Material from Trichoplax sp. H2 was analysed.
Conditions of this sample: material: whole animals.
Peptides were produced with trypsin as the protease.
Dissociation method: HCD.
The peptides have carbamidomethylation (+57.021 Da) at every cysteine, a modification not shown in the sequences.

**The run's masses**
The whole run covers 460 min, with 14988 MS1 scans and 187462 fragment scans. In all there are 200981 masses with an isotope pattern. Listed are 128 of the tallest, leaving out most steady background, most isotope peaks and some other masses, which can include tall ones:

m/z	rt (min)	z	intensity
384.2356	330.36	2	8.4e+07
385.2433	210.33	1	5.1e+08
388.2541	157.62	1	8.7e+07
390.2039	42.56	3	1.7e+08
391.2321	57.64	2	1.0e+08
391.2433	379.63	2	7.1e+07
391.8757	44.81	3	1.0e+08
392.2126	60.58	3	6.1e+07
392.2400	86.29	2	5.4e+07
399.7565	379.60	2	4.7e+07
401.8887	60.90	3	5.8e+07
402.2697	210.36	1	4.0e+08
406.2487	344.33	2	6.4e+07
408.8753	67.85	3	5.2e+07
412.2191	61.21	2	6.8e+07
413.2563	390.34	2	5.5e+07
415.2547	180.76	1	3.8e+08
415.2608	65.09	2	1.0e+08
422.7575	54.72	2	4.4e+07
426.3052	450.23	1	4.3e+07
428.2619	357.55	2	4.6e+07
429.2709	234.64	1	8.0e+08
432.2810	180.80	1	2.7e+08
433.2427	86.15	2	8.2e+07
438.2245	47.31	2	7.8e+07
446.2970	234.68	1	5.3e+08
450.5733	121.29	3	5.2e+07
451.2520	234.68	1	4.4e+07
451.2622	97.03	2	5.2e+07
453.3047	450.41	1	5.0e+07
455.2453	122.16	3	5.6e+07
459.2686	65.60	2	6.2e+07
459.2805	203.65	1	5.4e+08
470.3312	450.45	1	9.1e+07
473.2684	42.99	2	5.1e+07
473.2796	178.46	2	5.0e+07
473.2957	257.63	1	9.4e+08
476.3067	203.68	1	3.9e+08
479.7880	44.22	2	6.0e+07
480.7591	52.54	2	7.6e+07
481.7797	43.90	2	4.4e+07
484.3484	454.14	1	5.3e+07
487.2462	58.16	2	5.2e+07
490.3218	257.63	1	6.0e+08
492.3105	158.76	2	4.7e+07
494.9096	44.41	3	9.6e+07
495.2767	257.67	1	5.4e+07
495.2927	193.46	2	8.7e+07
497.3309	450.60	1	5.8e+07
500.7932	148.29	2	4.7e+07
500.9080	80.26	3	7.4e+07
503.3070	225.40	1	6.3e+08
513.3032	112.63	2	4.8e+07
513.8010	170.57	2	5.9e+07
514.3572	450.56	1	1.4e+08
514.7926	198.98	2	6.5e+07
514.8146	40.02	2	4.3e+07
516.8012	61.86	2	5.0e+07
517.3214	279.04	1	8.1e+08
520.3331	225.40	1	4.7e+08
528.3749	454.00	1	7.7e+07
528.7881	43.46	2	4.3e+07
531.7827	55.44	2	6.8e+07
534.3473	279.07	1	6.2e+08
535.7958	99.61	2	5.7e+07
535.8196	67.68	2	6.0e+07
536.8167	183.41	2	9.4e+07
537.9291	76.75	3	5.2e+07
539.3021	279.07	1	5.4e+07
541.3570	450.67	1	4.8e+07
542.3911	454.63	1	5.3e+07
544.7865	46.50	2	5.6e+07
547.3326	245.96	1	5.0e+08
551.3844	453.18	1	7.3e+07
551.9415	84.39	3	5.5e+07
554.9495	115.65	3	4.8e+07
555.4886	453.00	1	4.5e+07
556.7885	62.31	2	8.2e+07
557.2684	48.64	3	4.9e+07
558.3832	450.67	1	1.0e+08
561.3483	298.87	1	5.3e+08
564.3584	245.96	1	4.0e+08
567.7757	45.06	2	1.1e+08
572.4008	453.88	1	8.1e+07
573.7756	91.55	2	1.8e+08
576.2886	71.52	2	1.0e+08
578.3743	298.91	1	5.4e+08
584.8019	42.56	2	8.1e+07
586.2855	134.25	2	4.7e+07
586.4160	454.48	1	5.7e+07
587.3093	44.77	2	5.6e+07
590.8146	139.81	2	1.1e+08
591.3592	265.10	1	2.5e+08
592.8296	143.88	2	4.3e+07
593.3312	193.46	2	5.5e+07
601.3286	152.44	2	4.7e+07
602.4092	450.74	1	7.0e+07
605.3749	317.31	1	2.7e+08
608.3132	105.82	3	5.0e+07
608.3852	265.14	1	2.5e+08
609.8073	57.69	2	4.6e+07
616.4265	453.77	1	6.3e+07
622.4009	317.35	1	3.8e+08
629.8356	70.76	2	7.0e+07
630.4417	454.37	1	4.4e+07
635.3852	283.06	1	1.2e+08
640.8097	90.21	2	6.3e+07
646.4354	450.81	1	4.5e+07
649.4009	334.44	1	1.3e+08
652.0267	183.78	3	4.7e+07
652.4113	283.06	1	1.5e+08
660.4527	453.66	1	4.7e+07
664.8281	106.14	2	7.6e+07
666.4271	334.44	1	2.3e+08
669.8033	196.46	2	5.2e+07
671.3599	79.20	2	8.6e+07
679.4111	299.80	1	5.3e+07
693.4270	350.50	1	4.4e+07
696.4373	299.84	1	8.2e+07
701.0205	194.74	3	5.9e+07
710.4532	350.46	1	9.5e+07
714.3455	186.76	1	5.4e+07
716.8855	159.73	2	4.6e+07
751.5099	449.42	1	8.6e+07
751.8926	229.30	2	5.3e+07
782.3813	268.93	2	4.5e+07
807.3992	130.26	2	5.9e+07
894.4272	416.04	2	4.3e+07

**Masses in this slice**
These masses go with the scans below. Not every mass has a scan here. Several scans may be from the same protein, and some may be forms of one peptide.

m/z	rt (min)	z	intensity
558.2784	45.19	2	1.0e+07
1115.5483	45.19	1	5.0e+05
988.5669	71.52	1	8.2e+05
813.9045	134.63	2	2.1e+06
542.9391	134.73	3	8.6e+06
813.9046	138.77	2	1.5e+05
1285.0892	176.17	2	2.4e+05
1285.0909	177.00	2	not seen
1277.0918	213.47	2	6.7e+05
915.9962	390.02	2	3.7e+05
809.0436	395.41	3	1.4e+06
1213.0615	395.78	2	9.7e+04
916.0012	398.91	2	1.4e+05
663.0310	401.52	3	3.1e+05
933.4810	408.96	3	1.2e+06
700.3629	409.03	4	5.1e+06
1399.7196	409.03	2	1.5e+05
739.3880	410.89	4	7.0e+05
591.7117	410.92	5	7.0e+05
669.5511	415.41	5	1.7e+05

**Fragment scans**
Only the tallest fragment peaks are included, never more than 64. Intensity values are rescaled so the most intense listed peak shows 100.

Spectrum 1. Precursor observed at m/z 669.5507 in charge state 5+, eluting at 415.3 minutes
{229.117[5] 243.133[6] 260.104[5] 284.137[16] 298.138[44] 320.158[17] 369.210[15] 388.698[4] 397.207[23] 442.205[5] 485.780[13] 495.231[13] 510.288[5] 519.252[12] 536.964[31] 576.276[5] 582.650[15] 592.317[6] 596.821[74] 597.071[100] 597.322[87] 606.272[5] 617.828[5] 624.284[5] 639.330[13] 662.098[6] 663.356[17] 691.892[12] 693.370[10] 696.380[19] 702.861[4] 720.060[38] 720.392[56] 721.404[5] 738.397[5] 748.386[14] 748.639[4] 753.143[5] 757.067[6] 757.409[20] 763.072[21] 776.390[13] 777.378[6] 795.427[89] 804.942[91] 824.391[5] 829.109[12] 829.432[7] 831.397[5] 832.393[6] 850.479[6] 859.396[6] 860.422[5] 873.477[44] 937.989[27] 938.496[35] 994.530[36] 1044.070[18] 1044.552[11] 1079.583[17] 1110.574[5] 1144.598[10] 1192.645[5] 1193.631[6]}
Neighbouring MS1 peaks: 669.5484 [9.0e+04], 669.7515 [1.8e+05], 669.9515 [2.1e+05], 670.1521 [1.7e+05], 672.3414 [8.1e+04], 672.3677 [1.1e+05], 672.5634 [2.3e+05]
Fragment ions: {"804.942": "y13^2", "795.427": "y20^3", "720.392": "y18^3 isotope", "873.477": "y14^2", "298.138": "PEA internal", "720.060": "y18^3", "994.530": "y16^2", "938.496": "y15^2 isotope", "536.964": "y13^3", "937.989": "y15^2", "397.207": "PEAV internal", "763.072": "y19^3", "696.380": "y17^3", "1044.070": "y17^2", "663.356": "y16^3", "320.158": "b3", "1079.583": "y18^2", "284.137": "PW internal", "582.650": "y14^3", "639.330": "PEAVIE internal", "485.780": "y7^2", "829.109": "y21^3", "691.892": "y11^2", "519.252": "b5", "859.396": "b8", "243.133": "IE internal", "442.205": "GPWT internal", "1192.645": "y20^2", "576.276": "b6", "510.288": "PEAVI internal"}
Plausible peptides:
#1 GYVQAGPWTPEAVIEHPEAVLELHREFLR - 99%
Protein: Hcy-binding domain-containing protein (TRIADDRAFT_63717, B3RR63, Trichoplax adhaerens)

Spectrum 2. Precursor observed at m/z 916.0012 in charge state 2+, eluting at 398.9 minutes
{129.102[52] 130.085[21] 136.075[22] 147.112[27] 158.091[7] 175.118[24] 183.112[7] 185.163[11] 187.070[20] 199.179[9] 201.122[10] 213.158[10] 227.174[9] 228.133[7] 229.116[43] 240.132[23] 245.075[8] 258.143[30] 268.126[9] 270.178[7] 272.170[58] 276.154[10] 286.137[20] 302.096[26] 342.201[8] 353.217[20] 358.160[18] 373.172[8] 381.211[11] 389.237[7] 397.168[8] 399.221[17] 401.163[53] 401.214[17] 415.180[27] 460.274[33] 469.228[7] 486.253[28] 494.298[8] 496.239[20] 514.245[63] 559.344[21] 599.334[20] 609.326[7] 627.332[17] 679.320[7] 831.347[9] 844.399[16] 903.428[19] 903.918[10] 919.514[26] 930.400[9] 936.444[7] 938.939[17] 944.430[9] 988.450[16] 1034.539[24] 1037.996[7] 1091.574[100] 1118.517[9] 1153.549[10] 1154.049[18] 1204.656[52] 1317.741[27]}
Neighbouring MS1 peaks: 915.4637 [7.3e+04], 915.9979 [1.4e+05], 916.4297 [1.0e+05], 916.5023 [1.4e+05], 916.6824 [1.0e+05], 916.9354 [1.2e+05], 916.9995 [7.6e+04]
Fragment ions: {"1091.574": "y11", "514.245": "b5", "401.163": "DEGV internal", "129.102": "y1-H2O", "1204.656": "y12", "229.116": "b2", "460.274": "y4", "258.143": "y2-H2O", "486.253": "a5", "147.112": "y1", "1317.741": "y13", "415.180": "b4", "919.514": "y9", "302.096": "DEG internal", "1034.539": "y10", "559.344": "y5", "130.085": "y1-NH3", "286.137": "EGV internal", "599.334": "a6", "187.070": "EG internal", "496.239": "b5-H2O", "358.160": "b3", "627.332": "b6", "399.221": "EGVI internal", "185.163": "VI-CO internal", "213.158": "VI internal", "201.122": "a2", "276.154": "y2", "268.126": "EGV-H2O internal", "199.179": "II-CO internal", "227.174": "II internal", "397.168": "b4-H2O", "245.075": "DE internal", "389.237": "y3", "270.178": "GVI internal", "609.326": "b6-H2O"}
Plausible peptides:
#1 LDEGVIIGDGGFVVALEK - 90%
Protein: Hcy-binding domain-containing protein (TRIADDRAFT_63717, B3RR63, Trichoplax adhaerens)

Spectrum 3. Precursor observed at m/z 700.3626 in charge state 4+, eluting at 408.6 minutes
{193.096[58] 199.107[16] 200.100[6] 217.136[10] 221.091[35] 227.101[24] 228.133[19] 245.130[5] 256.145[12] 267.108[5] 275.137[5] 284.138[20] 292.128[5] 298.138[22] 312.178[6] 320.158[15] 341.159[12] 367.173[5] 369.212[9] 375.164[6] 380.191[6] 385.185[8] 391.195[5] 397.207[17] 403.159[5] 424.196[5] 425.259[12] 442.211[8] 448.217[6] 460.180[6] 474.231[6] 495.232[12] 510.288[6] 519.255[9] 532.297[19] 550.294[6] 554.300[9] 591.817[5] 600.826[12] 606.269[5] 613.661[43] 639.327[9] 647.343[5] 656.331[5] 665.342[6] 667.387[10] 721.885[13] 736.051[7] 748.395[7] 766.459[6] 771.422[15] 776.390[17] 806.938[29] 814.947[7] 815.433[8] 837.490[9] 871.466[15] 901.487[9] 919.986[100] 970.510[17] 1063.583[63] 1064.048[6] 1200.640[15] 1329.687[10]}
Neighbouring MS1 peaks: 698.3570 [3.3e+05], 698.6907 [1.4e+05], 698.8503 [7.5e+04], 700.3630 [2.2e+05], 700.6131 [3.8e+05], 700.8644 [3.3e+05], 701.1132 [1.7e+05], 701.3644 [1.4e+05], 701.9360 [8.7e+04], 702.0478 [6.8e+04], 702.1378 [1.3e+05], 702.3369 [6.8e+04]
Against scan 1, this peptide measures about 545.30 Da lighter. The peaks in common include scan 1's b3 and b5. Shifted by that mass, divided by the ion's charge: scan 1's y13^2 to 532.297 (y9^2 here), y14^2 to 600.826 (y10^2 here), y15^2 to 665.342 (y11^2 here), y16^2 to 721.885 (y12^2 here), y17^2 to 771.422 (y13^2 here).
Fragment ions: {"919.986": "y16^2", "1063.583": "y9", "193.096": "a2", "613.661": "y16^3", "221.091": "b2", "806.938": "y14^2", "227.101": "PE internal", "298.138": "PEA internal", "284.138": "PW internal", "532.297": "y9^2", "228.133": "VQ internal", "970.510": "y17^2", "397.207": "PEAV internal", "199.107": "TP internal", "871.466": "y15^2", "320.158": "b3", "1200.640": "y10", "771.422": "y13^2", "721.885": "y12^2", "600.826": "y10^2", "425.259": "y3", "256.145": "PW-CO internal", "341.159": "GPW internal", "667.387": "y5", "1329.687": "y11", "837.490": "y7", "554.300": "y4", "519.255": "b5", "385.185": "PWT internal", "448.217": "b4", "312.178": "y2", "380.191": "IEH internal", "200.100": "QA internal", "766.459": "y6", "665.342": "y11^2", "510.288": "PEAVI internal", "591.817": "y10-H2O^2", "656.331": "y11-H2O^2", "267.108": "EH internal", "367.173": "PWT-H2O internal", "391.195": "YVQ internal", "647.343": "y17^3"}
Plausible peptides:
#1 GYVQAGPWTPEAVIEHPEAVLELHR - 99%
Protein: Hcy-binding domain-containing protein (TRIADDRAFT_63717, B3RR63, Trichoplax adhaerens)

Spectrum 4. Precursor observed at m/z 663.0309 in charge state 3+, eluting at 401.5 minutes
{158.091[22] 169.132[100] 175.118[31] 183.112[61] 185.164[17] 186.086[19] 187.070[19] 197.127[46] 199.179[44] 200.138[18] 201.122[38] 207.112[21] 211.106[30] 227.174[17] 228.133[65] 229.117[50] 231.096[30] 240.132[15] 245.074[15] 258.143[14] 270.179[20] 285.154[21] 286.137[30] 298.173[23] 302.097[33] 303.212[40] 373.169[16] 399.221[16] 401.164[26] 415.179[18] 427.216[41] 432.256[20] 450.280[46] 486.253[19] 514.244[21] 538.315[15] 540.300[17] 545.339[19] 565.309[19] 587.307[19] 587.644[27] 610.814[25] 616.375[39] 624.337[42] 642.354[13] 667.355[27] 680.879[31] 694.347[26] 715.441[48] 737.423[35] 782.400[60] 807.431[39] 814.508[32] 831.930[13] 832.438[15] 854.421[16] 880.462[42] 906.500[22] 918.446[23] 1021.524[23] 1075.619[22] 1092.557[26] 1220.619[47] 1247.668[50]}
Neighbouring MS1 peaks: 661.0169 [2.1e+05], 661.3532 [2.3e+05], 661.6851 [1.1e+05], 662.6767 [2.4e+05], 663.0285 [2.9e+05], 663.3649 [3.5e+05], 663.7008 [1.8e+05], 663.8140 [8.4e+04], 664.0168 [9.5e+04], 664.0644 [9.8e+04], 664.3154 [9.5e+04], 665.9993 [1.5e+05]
Compared with scan 2, this peptide measures about 156.08 Da heavier. Recurring here: that scan's b2, b4 and b5. Shifted by that mass: scan 2's y5 to 715.441 (y6 here), y9 to 1075.619 (y10 here), y11 to 1247.668 (y12 here).
Fragment ions: {"229.117": "b2", "1247.668": "y12", "715.441": "y6", "624.337": "y12^2", "303.212": "y2", "616.375": "y5", "201.122": "a2", "737.423": "y14^2", "302.097": "DEG internal", "814.508": "y7", "680.879": "y13^2", "175.118": "y1", "211.106": "b2-H2O", "286.137": "EGV internal", "401.164": "DEGV internal", "1075.619": "y10", "158.091": "y1-NH3", "514.244": "b5", "270.179": "GVI internal", "432.256": "y3", "545.339": "y4", "587.307": "y11-NH3^2", "486.253": "a5", "415.179": "b4", "399.221": "EGVI internal", "538.315": "y10^2"}
Plausible peptides:
#1 LDEGVIIGDGGFVVALEKR - 99%
Protein: Hcy-binding domain-containing protein (TRIADDRAFT_63717, B3RR63, Trichoplax adhaerens)

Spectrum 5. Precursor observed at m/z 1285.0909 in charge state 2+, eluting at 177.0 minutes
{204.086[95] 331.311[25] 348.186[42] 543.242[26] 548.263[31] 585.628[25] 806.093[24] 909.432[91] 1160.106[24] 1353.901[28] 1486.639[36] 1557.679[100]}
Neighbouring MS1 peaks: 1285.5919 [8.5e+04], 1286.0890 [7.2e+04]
Fragment ions: {"1557.679": "y16", "909.432": "y9", "348.186": "y4", "1486.639": "y15", "548.263": "y6", "543.242": "b5"}
Plausible peptides:
#1 EVANEGDALIAGGM[+15.9949]SQTPTYAEGGSK - 60%
#2 something else - 40%
Protein: Hcy-binding domain-containing protein (TRIADDRAFT_63717, B3RR63, Trichoplax adhaerens), if the peptide is right

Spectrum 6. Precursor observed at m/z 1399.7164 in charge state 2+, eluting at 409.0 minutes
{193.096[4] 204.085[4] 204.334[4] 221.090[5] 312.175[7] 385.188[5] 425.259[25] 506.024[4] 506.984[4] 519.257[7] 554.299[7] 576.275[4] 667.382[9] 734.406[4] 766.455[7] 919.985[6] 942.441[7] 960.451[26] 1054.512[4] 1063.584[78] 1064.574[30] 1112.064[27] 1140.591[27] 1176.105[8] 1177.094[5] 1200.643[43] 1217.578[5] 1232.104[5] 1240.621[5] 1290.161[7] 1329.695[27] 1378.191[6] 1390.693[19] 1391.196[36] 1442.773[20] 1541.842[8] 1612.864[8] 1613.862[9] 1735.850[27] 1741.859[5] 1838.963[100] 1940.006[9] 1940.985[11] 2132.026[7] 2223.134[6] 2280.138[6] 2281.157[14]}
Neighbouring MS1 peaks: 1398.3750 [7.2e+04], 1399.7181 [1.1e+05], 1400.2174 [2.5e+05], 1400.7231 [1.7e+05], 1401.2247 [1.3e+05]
The same neutral mass as scan 3, in a different charge state and at about the same time. Shared peaks include scan 3's y3, y4, y5, y6, y9, y10, y11 and y16^2.
Fragment ions: {"1838.963": "y16", "1063.584": "y9", "1200.643": "y10", "1391.196": "parent-NH3^2", "1140.591": "y20^2", "1112.064": "y19^2", "1735.850": "b16", "1329.695": "y11", "960.451": "b9", "425.259": "y3", "1442.773": "y12", "1390.693": "parent-H2O^2", "2281.157": "y20 isotope", "1940.006": "y17", "667.382": "y5", "1613.862": "y14 isotope", "1176.105": "y21^2", "1541.842": "y13", "1612.864": "y14", "942.441": "b9-H2O", "312.175": "y2", "766.455": "y6", "2132.026": "b20", "519.257": "b5", "554.299": "y4", "2280.138": "y20", "2223.134": "y19", "919.985": "y16^2", "221.090": "b2", "576.275": "b6", "193.096": "a2"}
Plausible peptides:
#1 GYVQAGPWTPEAVIEHPEAVLELHR - 99%
Protein: Hcy-binding domain-containing protein (TRIADDRAFT_63717, B3RR63, Trichoplax adhaerens)

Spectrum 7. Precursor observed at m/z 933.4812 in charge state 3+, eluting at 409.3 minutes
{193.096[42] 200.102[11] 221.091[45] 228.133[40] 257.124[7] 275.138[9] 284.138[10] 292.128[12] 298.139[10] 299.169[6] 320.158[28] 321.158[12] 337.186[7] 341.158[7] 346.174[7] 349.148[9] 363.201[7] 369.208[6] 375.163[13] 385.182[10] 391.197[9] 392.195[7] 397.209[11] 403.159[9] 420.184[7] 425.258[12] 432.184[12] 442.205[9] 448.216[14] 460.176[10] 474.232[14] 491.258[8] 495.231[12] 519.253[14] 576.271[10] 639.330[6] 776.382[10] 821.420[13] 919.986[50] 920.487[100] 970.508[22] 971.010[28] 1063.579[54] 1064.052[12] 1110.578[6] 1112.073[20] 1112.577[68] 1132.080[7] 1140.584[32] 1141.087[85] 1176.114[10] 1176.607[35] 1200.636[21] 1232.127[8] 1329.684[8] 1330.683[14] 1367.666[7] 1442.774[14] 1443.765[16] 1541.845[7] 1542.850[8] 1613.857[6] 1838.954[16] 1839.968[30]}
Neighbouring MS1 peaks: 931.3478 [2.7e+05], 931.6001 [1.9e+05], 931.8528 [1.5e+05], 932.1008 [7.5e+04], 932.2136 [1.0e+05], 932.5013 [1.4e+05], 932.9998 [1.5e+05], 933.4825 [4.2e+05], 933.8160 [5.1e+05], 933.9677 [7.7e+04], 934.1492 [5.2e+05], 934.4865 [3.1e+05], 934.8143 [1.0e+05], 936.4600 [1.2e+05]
Same neutral mass as scan 3, at another charge. Shared peaks include scan 3's b4, b5, y3, y9, y10, y11, y16^2 and y17^2.
Fragment ions: {"920.487": "y16^2 isotope", "1141.087": "y20^2 isotope", "1063.579": "y9", "919.986": "y16^2", "221.091": "b2", "193.096": "a2", "1140.584": "y20^2", "1839.968": "y16 isotope", "320.158": "b3", "971.010": "y17^2 isotope", "970.508": "y17^2", "1200.636": "y10", "1112.073": "y19^2", "1838.954": "y16", "1443.765": "y12 isotope", "448.216": "b4", "519.253": "b5", "1442.774": "y12", "425.258": "y3", "576.271": "b6", "1176.114": "y21^2", "298.139": "PEA internal", "385.182": "PWT internal", "391.197": "YVQ internal", "442.205": "GPWT internal", "1542.850": "y13 isotope", "491.258": "a5", "1329.684": "y11", "341.158": "GPW internal", "257.124": "QAG internal", "1541.845": "y13", "1132.080": "y20-NH3^2", "299.169": "VQA internal", "639.330": "PEAVIE internal"}
Plausible peptides:
#1 GYVQAGPWTPEAVIEHPEAVLELHR - 99%
Protein: Hcy-binding domain-containing protein (TRIADDRAFT_63717, B3RR63, Trichoplax adhaerens)

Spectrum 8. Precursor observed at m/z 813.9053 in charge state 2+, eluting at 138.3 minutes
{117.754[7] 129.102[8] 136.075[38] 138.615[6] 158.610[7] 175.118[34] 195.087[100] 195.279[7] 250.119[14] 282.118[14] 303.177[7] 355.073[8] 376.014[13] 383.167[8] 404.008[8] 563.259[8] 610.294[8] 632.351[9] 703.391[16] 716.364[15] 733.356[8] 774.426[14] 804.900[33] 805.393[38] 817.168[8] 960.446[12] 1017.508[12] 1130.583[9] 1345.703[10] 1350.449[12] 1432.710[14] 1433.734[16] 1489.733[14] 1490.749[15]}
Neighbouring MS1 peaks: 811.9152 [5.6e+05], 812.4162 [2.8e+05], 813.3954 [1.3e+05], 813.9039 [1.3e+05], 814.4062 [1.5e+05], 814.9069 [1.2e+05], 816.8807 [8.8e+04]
Fragment ions: {"195.087": "b2", "805.393": "parent-NH3^2", "175.118": "y1", "804.900": "parent-H2O^2", "703.391": "y6", "1490.749": "y14 isotope", "774.426": "y7", "282.118": "b3", "1489.733": "y14", "1432.710": "y13", "1017.508": "y9", "1345.703": "y12", "1130.583": "y10", "632.351": "y5", "383.167": "b4", "610.294": "b6"}
Plausible peptides:
#1 HGSTNINEAACLLAR - 99%
Protein: Hcy-binding domain-containing protein (TRIADDRAFT_63717, B3RR63, Trichoplax adhaerens)

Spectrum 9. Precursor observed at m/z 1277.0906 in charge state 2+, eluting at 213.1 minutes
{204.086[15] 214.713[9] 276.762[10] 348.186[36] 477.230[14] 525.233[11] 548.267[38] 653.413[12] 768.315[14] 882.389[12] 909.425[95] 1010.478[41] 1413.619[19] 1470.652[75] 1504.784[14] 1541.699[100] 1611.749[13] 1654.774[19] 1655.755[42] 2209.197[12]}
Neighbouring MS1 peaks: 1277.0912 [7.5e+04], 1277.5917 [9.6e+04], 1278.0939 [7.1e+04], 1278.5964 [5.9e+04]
Fragment ions: {"1541.699": "y16", "909.425": "y9", "1470.652": "y15", "1010.478": "y10", "548.267": "y6", "348.186": "y4", "1413.619": "y14", "1654.774": "y17", "477.230": "y5", "768.315": "b8-H2O", "882.389": "b9-NH3", "525.233": "b5-H2O"}
Plausible peptides:
#1 EVANEGDALIAGGMSQTPTYAEGGSK - 90%
Protein: Hcy-binding domain-containing protein (TRIADDRAFT_63717, B3RR63, Trichoplax adhaerens)

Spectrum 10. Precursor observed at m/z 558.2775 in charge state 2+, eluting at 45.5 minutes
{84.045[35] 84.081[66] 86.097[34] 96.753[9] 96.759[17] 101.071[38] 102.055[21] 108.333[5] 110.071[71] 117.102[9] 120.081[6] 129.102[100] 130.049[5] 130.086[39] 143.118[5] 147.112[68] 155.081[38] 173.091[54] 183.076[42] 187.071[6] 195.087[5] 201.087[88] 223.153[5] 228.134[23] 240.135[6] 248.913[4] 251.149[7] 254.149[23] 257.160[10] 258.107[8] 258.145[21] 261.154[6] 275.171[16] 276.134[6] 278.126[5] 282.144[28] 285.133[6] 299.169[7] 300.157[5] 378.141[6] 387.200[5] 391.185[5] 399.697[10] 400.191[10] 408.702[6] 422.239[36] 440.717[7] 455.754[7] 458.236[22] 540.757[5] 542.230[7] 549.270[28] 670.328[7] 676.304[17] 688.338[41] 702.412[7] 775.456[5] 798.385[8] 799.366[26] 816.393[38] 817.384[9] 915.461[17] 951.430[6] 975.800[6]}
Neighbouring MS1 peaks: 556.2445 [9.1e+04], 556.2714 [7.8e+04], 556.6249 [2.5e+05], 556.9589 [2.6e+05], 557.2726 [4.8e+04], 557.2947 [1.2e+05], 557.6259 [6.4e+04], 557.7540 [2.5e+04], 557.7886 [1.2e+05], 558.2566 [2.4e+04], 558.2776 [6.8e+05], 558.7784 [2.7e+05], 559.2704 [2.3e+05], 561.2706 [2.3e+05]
Fragment ions: {"129.102": "y1-H2O", "201.087": "b2", "110.071": "immonium H", "147.112": "y1", "84.081": "immonium K-NH3", "173.091": "a2", "183.076": "b2-H2O", "688.338": "y5", "130.086": "y1-NH3", "816.393": "y6", "101.071": "immonium Q", "422.239": "y3", "84.045": "immonium E-H2O", "549.270": "parent-H2O^2", "282.144": "b3-H2O", "799.366": "y6-NH3", "228.134": "VQ internal", "458.236": "y7^2", "102.055": "a1", "258.145": "y2-NH3", "676.304": "b6-H2O", "915.461": "y7", "275.171": "y2", "400.191": "y6-NH3^2", "257.160": "y2-H2O", "399.697": "y6-H2O^2", "258.107": "QE internal", "798.385": "y6-H2O", "542.230": "QEHF internal", "299.169": "AVQ internal", "670.328": "y5-H2O", "120.081": "immonium F", "951.430": "b8-H2O", "285.133": "HF internal", "276.134": "FQ internal", "408.702": "y6^2", "300.157": "b3"}
Plausible peptides:
#1 EAVQEHFQK - 99%
Protein: Hcy-binding domain-containing protein (TRIADDRAFT_63717, B3RR63, Trichoplax adhaerens)

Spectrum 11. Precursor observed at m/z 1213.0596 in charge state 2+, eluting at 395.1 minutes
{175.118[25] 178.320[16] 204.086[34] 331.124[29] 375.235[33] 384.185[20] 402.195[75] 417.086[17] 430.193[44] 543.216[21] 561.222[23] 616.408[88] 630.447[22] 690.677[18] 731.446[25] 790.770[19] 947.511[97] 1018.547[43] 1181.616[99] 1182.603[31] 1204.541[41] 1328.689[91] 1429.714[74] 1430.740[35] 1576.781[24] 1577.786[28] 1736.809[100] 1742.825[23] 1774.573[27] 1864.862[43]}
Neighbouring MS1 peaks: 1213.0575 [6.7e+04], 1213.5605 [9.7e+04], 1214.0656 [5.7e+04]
Fragment ions: {"1736.809": "y14", "1181.616": "y10", "947.511": "y8", "1328.689": "y11", "616.408": "y5", "402.195": "a5", "1429.714": "y12", "430.193": "b5", "1018.547": "y9", "1864.862": "y15", "1204.541": "parent-NH3^2", "375.235": "y3", "331.124": "b4", "1577.786": "y13 isotope", "175.118": "y1", "731.446": "y6", "1576.781": "y13", "543.216": "b6-H2O"}
Plausible peptides:
#1 AGSDVMQCFTFYASEDKLTVR - 99%
Protein: Hcy-binding domain-containing protein (TRIADDRAFT_63717, B3RR63, Trichoplax adhaerens)

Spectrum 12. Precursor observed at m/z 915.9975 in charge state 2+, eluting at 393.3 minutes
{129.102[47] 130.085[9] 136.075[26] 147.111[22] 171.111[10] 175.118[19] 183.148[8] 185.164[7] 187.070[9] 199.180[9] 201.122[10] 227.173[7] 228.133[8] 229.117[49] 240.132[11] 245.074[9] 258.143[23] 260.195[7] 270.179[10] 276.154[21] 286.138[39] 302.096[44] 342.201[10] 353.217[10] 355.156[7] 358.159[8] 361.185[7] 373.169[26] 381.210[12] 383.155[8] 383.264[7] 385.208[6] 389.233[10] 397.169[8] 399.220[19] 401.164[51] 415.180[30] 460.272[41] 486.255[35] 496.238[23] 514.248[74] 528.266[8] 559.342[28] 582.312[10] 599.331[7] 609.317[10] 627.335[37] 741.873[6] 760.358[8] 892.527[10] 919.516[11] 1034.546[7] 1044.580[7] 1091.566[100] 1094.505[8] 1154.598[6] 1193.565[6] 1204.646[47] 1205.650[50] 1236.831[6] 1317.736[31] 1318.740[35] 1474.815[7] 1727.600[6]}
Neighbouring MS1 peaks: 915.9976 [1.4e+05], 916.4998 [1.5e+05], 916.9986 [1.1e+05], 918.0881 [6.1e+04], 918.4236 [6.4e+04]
Same precursor as scan 2, but 6 min earlier. Shared peaks include scan 2's y3, y4, y5, y9, y10, y11, y12 and y13.
Fragment ions: {"1091.566": "y11", "514.248": "b5", "401.164": "DEGV internal", "1205.650": "y12 isotope", "229.117": "b2", "129.102": "y1-H2O", "1204.646": "y12", "302.096": "DEG internal", "460.272": "y4", "286.138": "EGV internal", "627.335": "b6", "486.255": "a5", "1318.740": "y13 isotope", "1317.736": "y13", "415.180": "b4", "559.342": "y5", "258.143": "y2-H2O", "496.238": "b5-H2O", "147.111": "y1", "276.154": "y2", "399.220": "EGVI internal", "919.516": "y9", "609.317": "b6-H2O", "201.122": "a2", "389.233": "y3", "270.179": "GVI internal", "171.111": "IG internal", "199.180": "II-CO internal", "130.085": "y1-NH3", "245.074": "DE internal", "187.070": "EG internal", "397.169": "b4-H2O", "358.159": "b3", "227.173": "II internal", "361.185": "GGFV internal", "1034.546": "y10", "383.264": "GVII internal"}
Plausible peptides:
#1 LDEGVIIGDGGFVVALEK - 99%
Protein: Hcy-binding domain-containing protein (TRIADDRAFT_63717, B3RR63, Trichoplax adhaerens)

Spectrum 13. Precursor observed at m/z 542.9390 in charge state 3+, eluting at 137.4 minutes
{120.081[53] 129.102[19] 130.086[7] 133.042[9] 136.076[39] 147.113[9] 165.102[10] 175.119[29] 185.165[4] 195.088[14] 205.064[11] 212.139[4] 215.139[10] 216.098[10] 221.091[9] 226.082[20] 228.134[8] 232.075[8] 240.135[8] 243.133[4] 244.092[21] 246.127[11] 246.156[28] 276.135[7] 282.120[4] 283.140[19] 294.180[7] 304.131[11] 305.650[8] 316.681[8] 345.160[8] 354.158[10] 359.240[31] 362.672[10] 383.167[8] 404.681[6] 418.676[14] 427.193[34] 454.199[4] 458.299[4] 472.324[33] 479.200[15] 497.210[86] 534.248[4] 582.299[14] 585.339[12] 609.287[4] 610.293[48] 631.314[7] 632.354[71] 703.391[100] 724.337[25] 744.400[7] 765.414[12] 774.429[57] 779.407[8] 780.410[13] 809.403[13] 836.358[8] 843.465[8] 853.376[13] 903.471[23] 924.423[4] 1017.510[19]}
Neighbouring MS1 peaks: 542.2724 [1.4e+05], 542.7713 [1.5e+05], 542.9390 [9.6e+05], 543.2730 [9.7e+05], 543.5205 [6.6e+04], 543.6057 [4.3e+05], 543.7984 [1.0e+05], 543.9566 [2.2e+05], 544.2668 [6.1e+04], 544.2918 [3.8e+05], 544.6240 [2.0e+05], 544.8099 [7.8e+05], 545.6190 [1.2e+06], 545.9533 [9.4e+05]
Same neutral mass as scan 8, at another charge. Shared peaks include scan 8's b3, b4, b6, y1, y5, y6, y7 and y9.
Fragment ions: {"703.391": "y6", "497.210": "b5", "632.354": "y5", "774.429": "y7", "610.293": "b6", "427.193": "b8^2", "472.324": "y4", "359.240": "y3", "175.119": "y1", "246.156": "y2", "724.337": "b7", "903.471": "y8", "244.092": "NE internal", "226.082": "NE-H2O internal", "1017.510": "y9", "479.200": "b5-H2O", "418.676": "b8-NH3^2", "582.299": "a6", "195.088": "b2", "853.376": "b8", "362.672": "b7^2", "216.098": "TN internal", "354.158": "b7-NH3^2", "133.042": "immonium C(cam)", "383.167": "b4", "836.358": "b8-NH3", "232.075": "AC internal", "345.160": "ACL internal", "316.681": "y5^2", "228.134": "NI internal", "305.650": "b6^2", "454.199": "b9-NH3^2", "282.120": "b3", "924.423": "b9"}
Plausible peptides:
#1 HGSTNINEAACLLAR - 99%
Protein: Hcy-binding domain-containing protein (TRIADDRAFT_63717, B3RR63, Trichoplax adhaerens)

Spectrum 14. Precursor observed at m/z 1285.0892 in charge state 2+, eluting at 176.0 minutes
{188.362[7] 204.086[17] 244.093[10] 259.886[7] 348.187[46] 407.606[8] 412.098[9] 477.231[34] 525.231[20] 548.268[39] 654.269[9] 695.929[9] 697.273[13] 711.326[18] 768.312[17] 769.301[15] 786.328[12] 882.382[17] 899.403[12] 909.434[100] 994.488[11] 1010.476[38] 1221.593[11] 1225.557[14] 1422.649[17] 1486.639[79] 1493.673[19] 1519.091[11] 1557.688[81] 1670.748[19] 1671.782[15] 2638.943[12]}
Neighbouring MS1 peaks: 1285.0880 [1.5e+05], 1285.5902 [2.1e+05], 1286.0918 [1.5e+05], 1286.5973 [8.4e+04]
Relative to scan 9, this peptide measures about 16.00 Da heavier. Shared peaks include scan 9's y4, y5, y6, y9 and y10. Shifted by that mass: that scan's y15 to 1486.639, y16 to 1557.688, y17 to 1670.748.
Fragment ions: {"909.434": "y9", "1557.688": "y16", "1486.639": "y15", "348.187": "y4", "548.268": "y6", "1010.476": "y10", "477.231": "y5", "525.231": "b5-H2O", "1493.673": "y16-CH4SO", "1670.748": "y17", "711.326": "y7", "768.312": "b8-H2O", "1422.649": "y15-CH4SO", "882.382": "b9-NH3", "769.301": "b8-NH3", "1225.557": "y12", "697.273": "b7-H2O", "786.328": "b8", "899.403": "b9", "994.488": "b10-H2O", "244.093": "NE internal"}
Plausible peptides:
#1 EVANEGDALIAGGM[+15.9949]SQTPTYAEGGSK - 90%
Protein: Hcy-binding domain-containing protein (TRIADDRAFT_63717, B3RR63, Trichoplax adhaerens)

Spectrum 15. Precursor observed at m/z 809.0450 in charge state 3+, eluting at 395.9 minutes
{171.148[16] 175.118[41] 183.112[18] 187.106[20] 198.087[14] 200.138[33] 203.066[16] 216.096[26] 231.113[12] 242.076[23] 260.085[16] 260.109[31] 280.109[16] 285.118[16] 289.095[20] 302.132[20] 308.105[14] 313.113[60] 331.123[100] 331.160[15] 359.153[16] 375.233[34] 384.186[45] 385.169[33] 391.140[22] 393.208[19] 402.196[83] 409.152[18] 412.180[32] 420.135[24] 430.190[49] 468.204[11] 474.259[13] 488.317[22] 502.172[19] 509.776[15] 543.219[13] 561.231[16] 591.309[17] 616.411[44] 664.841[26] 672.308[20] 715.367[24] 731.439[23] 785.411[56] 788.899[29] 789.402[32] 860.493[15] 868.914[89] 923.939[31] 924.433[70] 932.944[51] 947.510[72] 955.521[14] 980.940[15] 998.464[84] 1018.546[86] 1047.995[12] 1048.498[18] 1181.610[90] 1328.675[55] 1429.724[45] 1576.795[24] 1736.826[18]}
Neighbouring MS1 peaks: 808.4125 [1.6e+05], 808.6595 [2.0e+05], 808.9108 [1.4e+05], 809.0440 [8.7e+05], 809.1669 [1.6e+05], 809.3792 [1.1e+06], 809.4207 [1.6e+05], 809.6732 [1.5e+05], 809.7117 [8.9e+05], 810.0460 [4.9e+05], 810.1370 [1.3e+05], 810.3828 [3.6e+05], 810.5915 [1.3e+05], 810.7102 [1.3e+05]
Same neutral mass as scan 11, at another charge. Recurring here: that scan's y6, y8, y9, y10, y11, y12, y13 and y14.
Fragment ions: {"331.123": "b4", "1181.610": "y10", "868.914": "y14^2", "1018.546": "y9", "998.464": "y16^2", "402.196": "a5", "947.510": "y8", "924.433": "y15-NH3^2", "313.113": "b4-H2O", "1328.675": "y11", "932.944": "y15^2", "430.190": "b5", "1429.724": "y12", "616.411": "y5", "175.118": "y1", "375.233": "y3", "412.180": "b5-H2O", "789.402": "y13^2 isotope", "923.939": "y15-H2O^2", "788.899": "y13^2", "664.841": "y11^2", "216.096": "b3", "420.135": "MQC internal", "715.367": "y12^2", "1576.795": "y13", "242.076": "GSD-H2O internal", "731.439": "y6", "488.317": "y4", "391.140": "CFT-H2O internal", "302.132": "SDV internal", "289.095": "QC internal", "1048.498": "y17^2 isotope", "409.152": "CFT internal", "1736.826": "y14", "591.309": "y10^2", "359.153": "GSDV internal", "260.085": "GSD internal", "280.109": "CF-CO internal", "203.066": "SD internal", "561.231": "b6", "509.776": "y9^2", "308.105": "CF internal", "198.087": "b3-H2O", "543.219": "b6-H2O", "474.259": "y8^2", "1047.995": "y17^2", "231.113": "VM internal"}
Plausible peptides:
#1 AGSDVMQCFTFYASEDKLTVR - 99%
Protein: Hcy-binding domain-containing protein (TRIADDRAFT_63717, B3RR63, Trichoplax adhaerens)

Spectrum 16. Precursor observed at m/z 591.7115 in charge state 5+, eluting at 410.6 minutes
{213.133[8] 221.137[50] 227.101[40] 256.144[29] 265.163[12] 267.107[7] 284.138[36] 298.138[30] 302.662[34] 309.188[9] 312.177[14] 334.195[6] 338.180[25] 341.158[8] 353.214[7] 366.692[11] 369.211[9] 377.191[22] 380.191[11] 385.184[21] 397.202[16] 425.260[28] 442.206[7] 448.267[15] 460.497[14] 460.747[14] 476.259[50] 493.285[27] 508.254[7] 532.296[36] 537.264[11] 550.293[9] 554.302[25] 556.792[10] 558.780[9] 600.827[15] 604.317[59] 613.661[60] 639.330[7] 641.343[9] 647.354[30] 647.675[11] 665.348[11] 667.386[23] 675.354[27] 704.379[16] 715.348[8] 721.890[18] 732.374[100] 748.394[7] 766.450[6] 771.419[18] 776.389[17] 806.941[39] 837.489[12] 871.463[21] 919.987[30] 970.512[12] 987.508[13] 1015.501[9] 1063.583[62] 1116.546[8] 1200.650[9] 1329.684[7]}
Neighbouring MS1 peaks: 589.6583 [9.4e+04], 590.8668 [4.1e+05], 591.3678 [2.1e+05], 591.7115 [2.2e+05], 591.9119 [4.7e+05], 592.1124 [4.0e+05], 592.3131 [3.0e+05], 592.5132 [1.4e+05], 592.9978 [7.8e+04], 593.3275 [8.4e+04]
Compared with scan 7, this peptide measures about 156.10 Da heavier. Shared peaks include that scan's y3, y9, y10, y11, y16^2 and y17^2. Shifted by that mass: that scan's b2 to 377.191 (b3 here), b3 to 476.259 (b4 here), b4 to 604.317 (b5 here), b5 to 675.354 (b6 here), b6 to 732.374 (b7 here).
Fragment ions: {"732.374": "b7", "1063.583": "y9", "613.661": "y16^3", "604.317": "b5", "476.259": "b4", "227.101": "PE internal", "806.941": "y14^2", "284.138": "PW internal", "532.296": "y9^2", "302.662": "b5^2", "298.138": "PEA internal", "647.354": "a6", "919.987": "y16^2", "256.144": "PW-CO internal", "425.260": "y3", "675.354": "b6", "554.302": "y4", "338.180": "b6^2", "667.386": "y5", "377.191": "b3", "871.463": "y15^2", "385.184": "PWT internal", "721.890": "y12^2", "771.419": "y13^2", "704.379": "a7", "448.267": "a4", "600.827": "y10^2", "312.177": "y2", "987.508": "a9", "970.512": "y17^2", "837.489": "y7", "366.692": "b7^2", "665.348": "y11^2", "380.191": "IEH internal", "1200.650": "y10", "558.780": "b10^2", "1015.501": "b9", "1116.546": "b10", "341.158": "GPW internal", "213.133": "y3^2", "715.348": "b7-NH3", "267.107": "EH internal", "442.206": "GPWT internal", "508.254": "b9^2", "639.330": "PEAVIE internal", "1329.684": "y11", "766.450": "y6", "334.195": "y5^2"}
Plausible peptides:
#1 RGYVQAGPWTPEAVIEHPEAVLELHR - 99%
Protein: Hcy-binding domain-containing protein (TRIADDRAFT_63717, B3RR63, Trichoplax adhaerens)

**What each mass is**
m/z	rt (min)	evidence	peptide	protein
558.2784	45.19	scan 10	EAVQEHFQK	Hcy-binding domain-containing protein (B3RR63)
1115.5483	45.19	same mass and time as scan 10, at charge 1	EAVQEHFQK	Hcy-binding domain-containing protein (B3RR63)
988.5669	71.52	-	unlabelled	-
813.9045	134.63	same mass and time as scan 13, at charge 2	HGSTNINEAACLLAR	Hcy-binding domain-containing protein (B3RR63)
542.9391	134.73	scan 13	HGSTNINEAACLLAR	Hcy-binding domain-containing protein (B3RR63)
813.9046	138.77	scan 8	HGSTNINEAACLLAR	Hcy-binding domain-containing protein (B3RR63)
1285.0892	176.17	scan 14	EVANEGDALIAGGM[+15.9949]SQTPTYAEGGSK	Hcy-binding domain-containing protein (B3RR63)
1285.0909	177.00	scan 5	EVANEGDALIAGGM[+15.9949]SQTPTYAEGGSK (uncertain)	Hcy-binding domain-containing protein (B3RR63), if the peptide is right
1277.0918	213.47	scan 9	EVANEGDALIAGGMSQTPTYAEGGSK	Hcy-binding domain-containing protein (B3RR63)
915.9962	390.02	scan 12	LDEGVIIGDGGFVVALEK	Hcy-binding domain-containing protein (B3RR63)
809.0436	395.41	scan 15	AGSDVMQCFTFYASEDKLTVR	Hcy-binding domain-containing protein (B3RR63)
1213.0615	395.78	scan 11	AGSDVMQCFTFYASEDKLTVR	Hcy-binding domain-containing protein (B3RR63)
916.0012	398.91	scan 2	LDEGVIIGDGGFVVALEK	Hcy-binding domain-containing protein (B3RR63)
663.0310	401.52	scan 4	LDEGVIIGDGGFVVALEKR	Hcy-binding domain-containing protein (B3RR63)
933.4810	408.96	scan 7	GYVQAGPWTPEAVIEHPEAVLELHR	Hcy-binding domain-containing protein (B3RR63)
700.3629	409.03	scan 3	GYVQAGPWTPEAVIEHPEAVLELHR	Hcy-binding domain-containing protein (B3RR63)
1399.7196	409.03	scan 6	GYVQAGPWTPEAVIEHPEAVLELHR	Hcy-binding domain-containing protein (B3RR63)
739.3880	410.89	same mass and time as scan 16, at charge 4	RGYVQAGPWTPEAVIEHPEAVLELHR	Hcy-binding domain-containing protein (B3RR63)
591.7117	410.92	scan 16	RGYVQAGPWTPEAVIEHPEAVLELHR	Hcy-binding domain-containing protein (B3RR63)
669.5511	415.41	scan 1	GYVQAGPWTPEAVIEHPEAVLELHREFLR	Hcy-binding domain-containing protein (B3RR63)

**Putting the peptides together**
- Scans 1, 2, 3, 4, 6, 7, 8, 9, 10, 11, 12, 13, 14, 15 and 16: 9 peptides of Hcy-binding domain-containing protein (TRIADDRAFT_63717, B3RR63, Trichoplax adhaerens). These scans cover residues 9-77 and 84-133 of its 368 residues. Scan 5 may belong here too.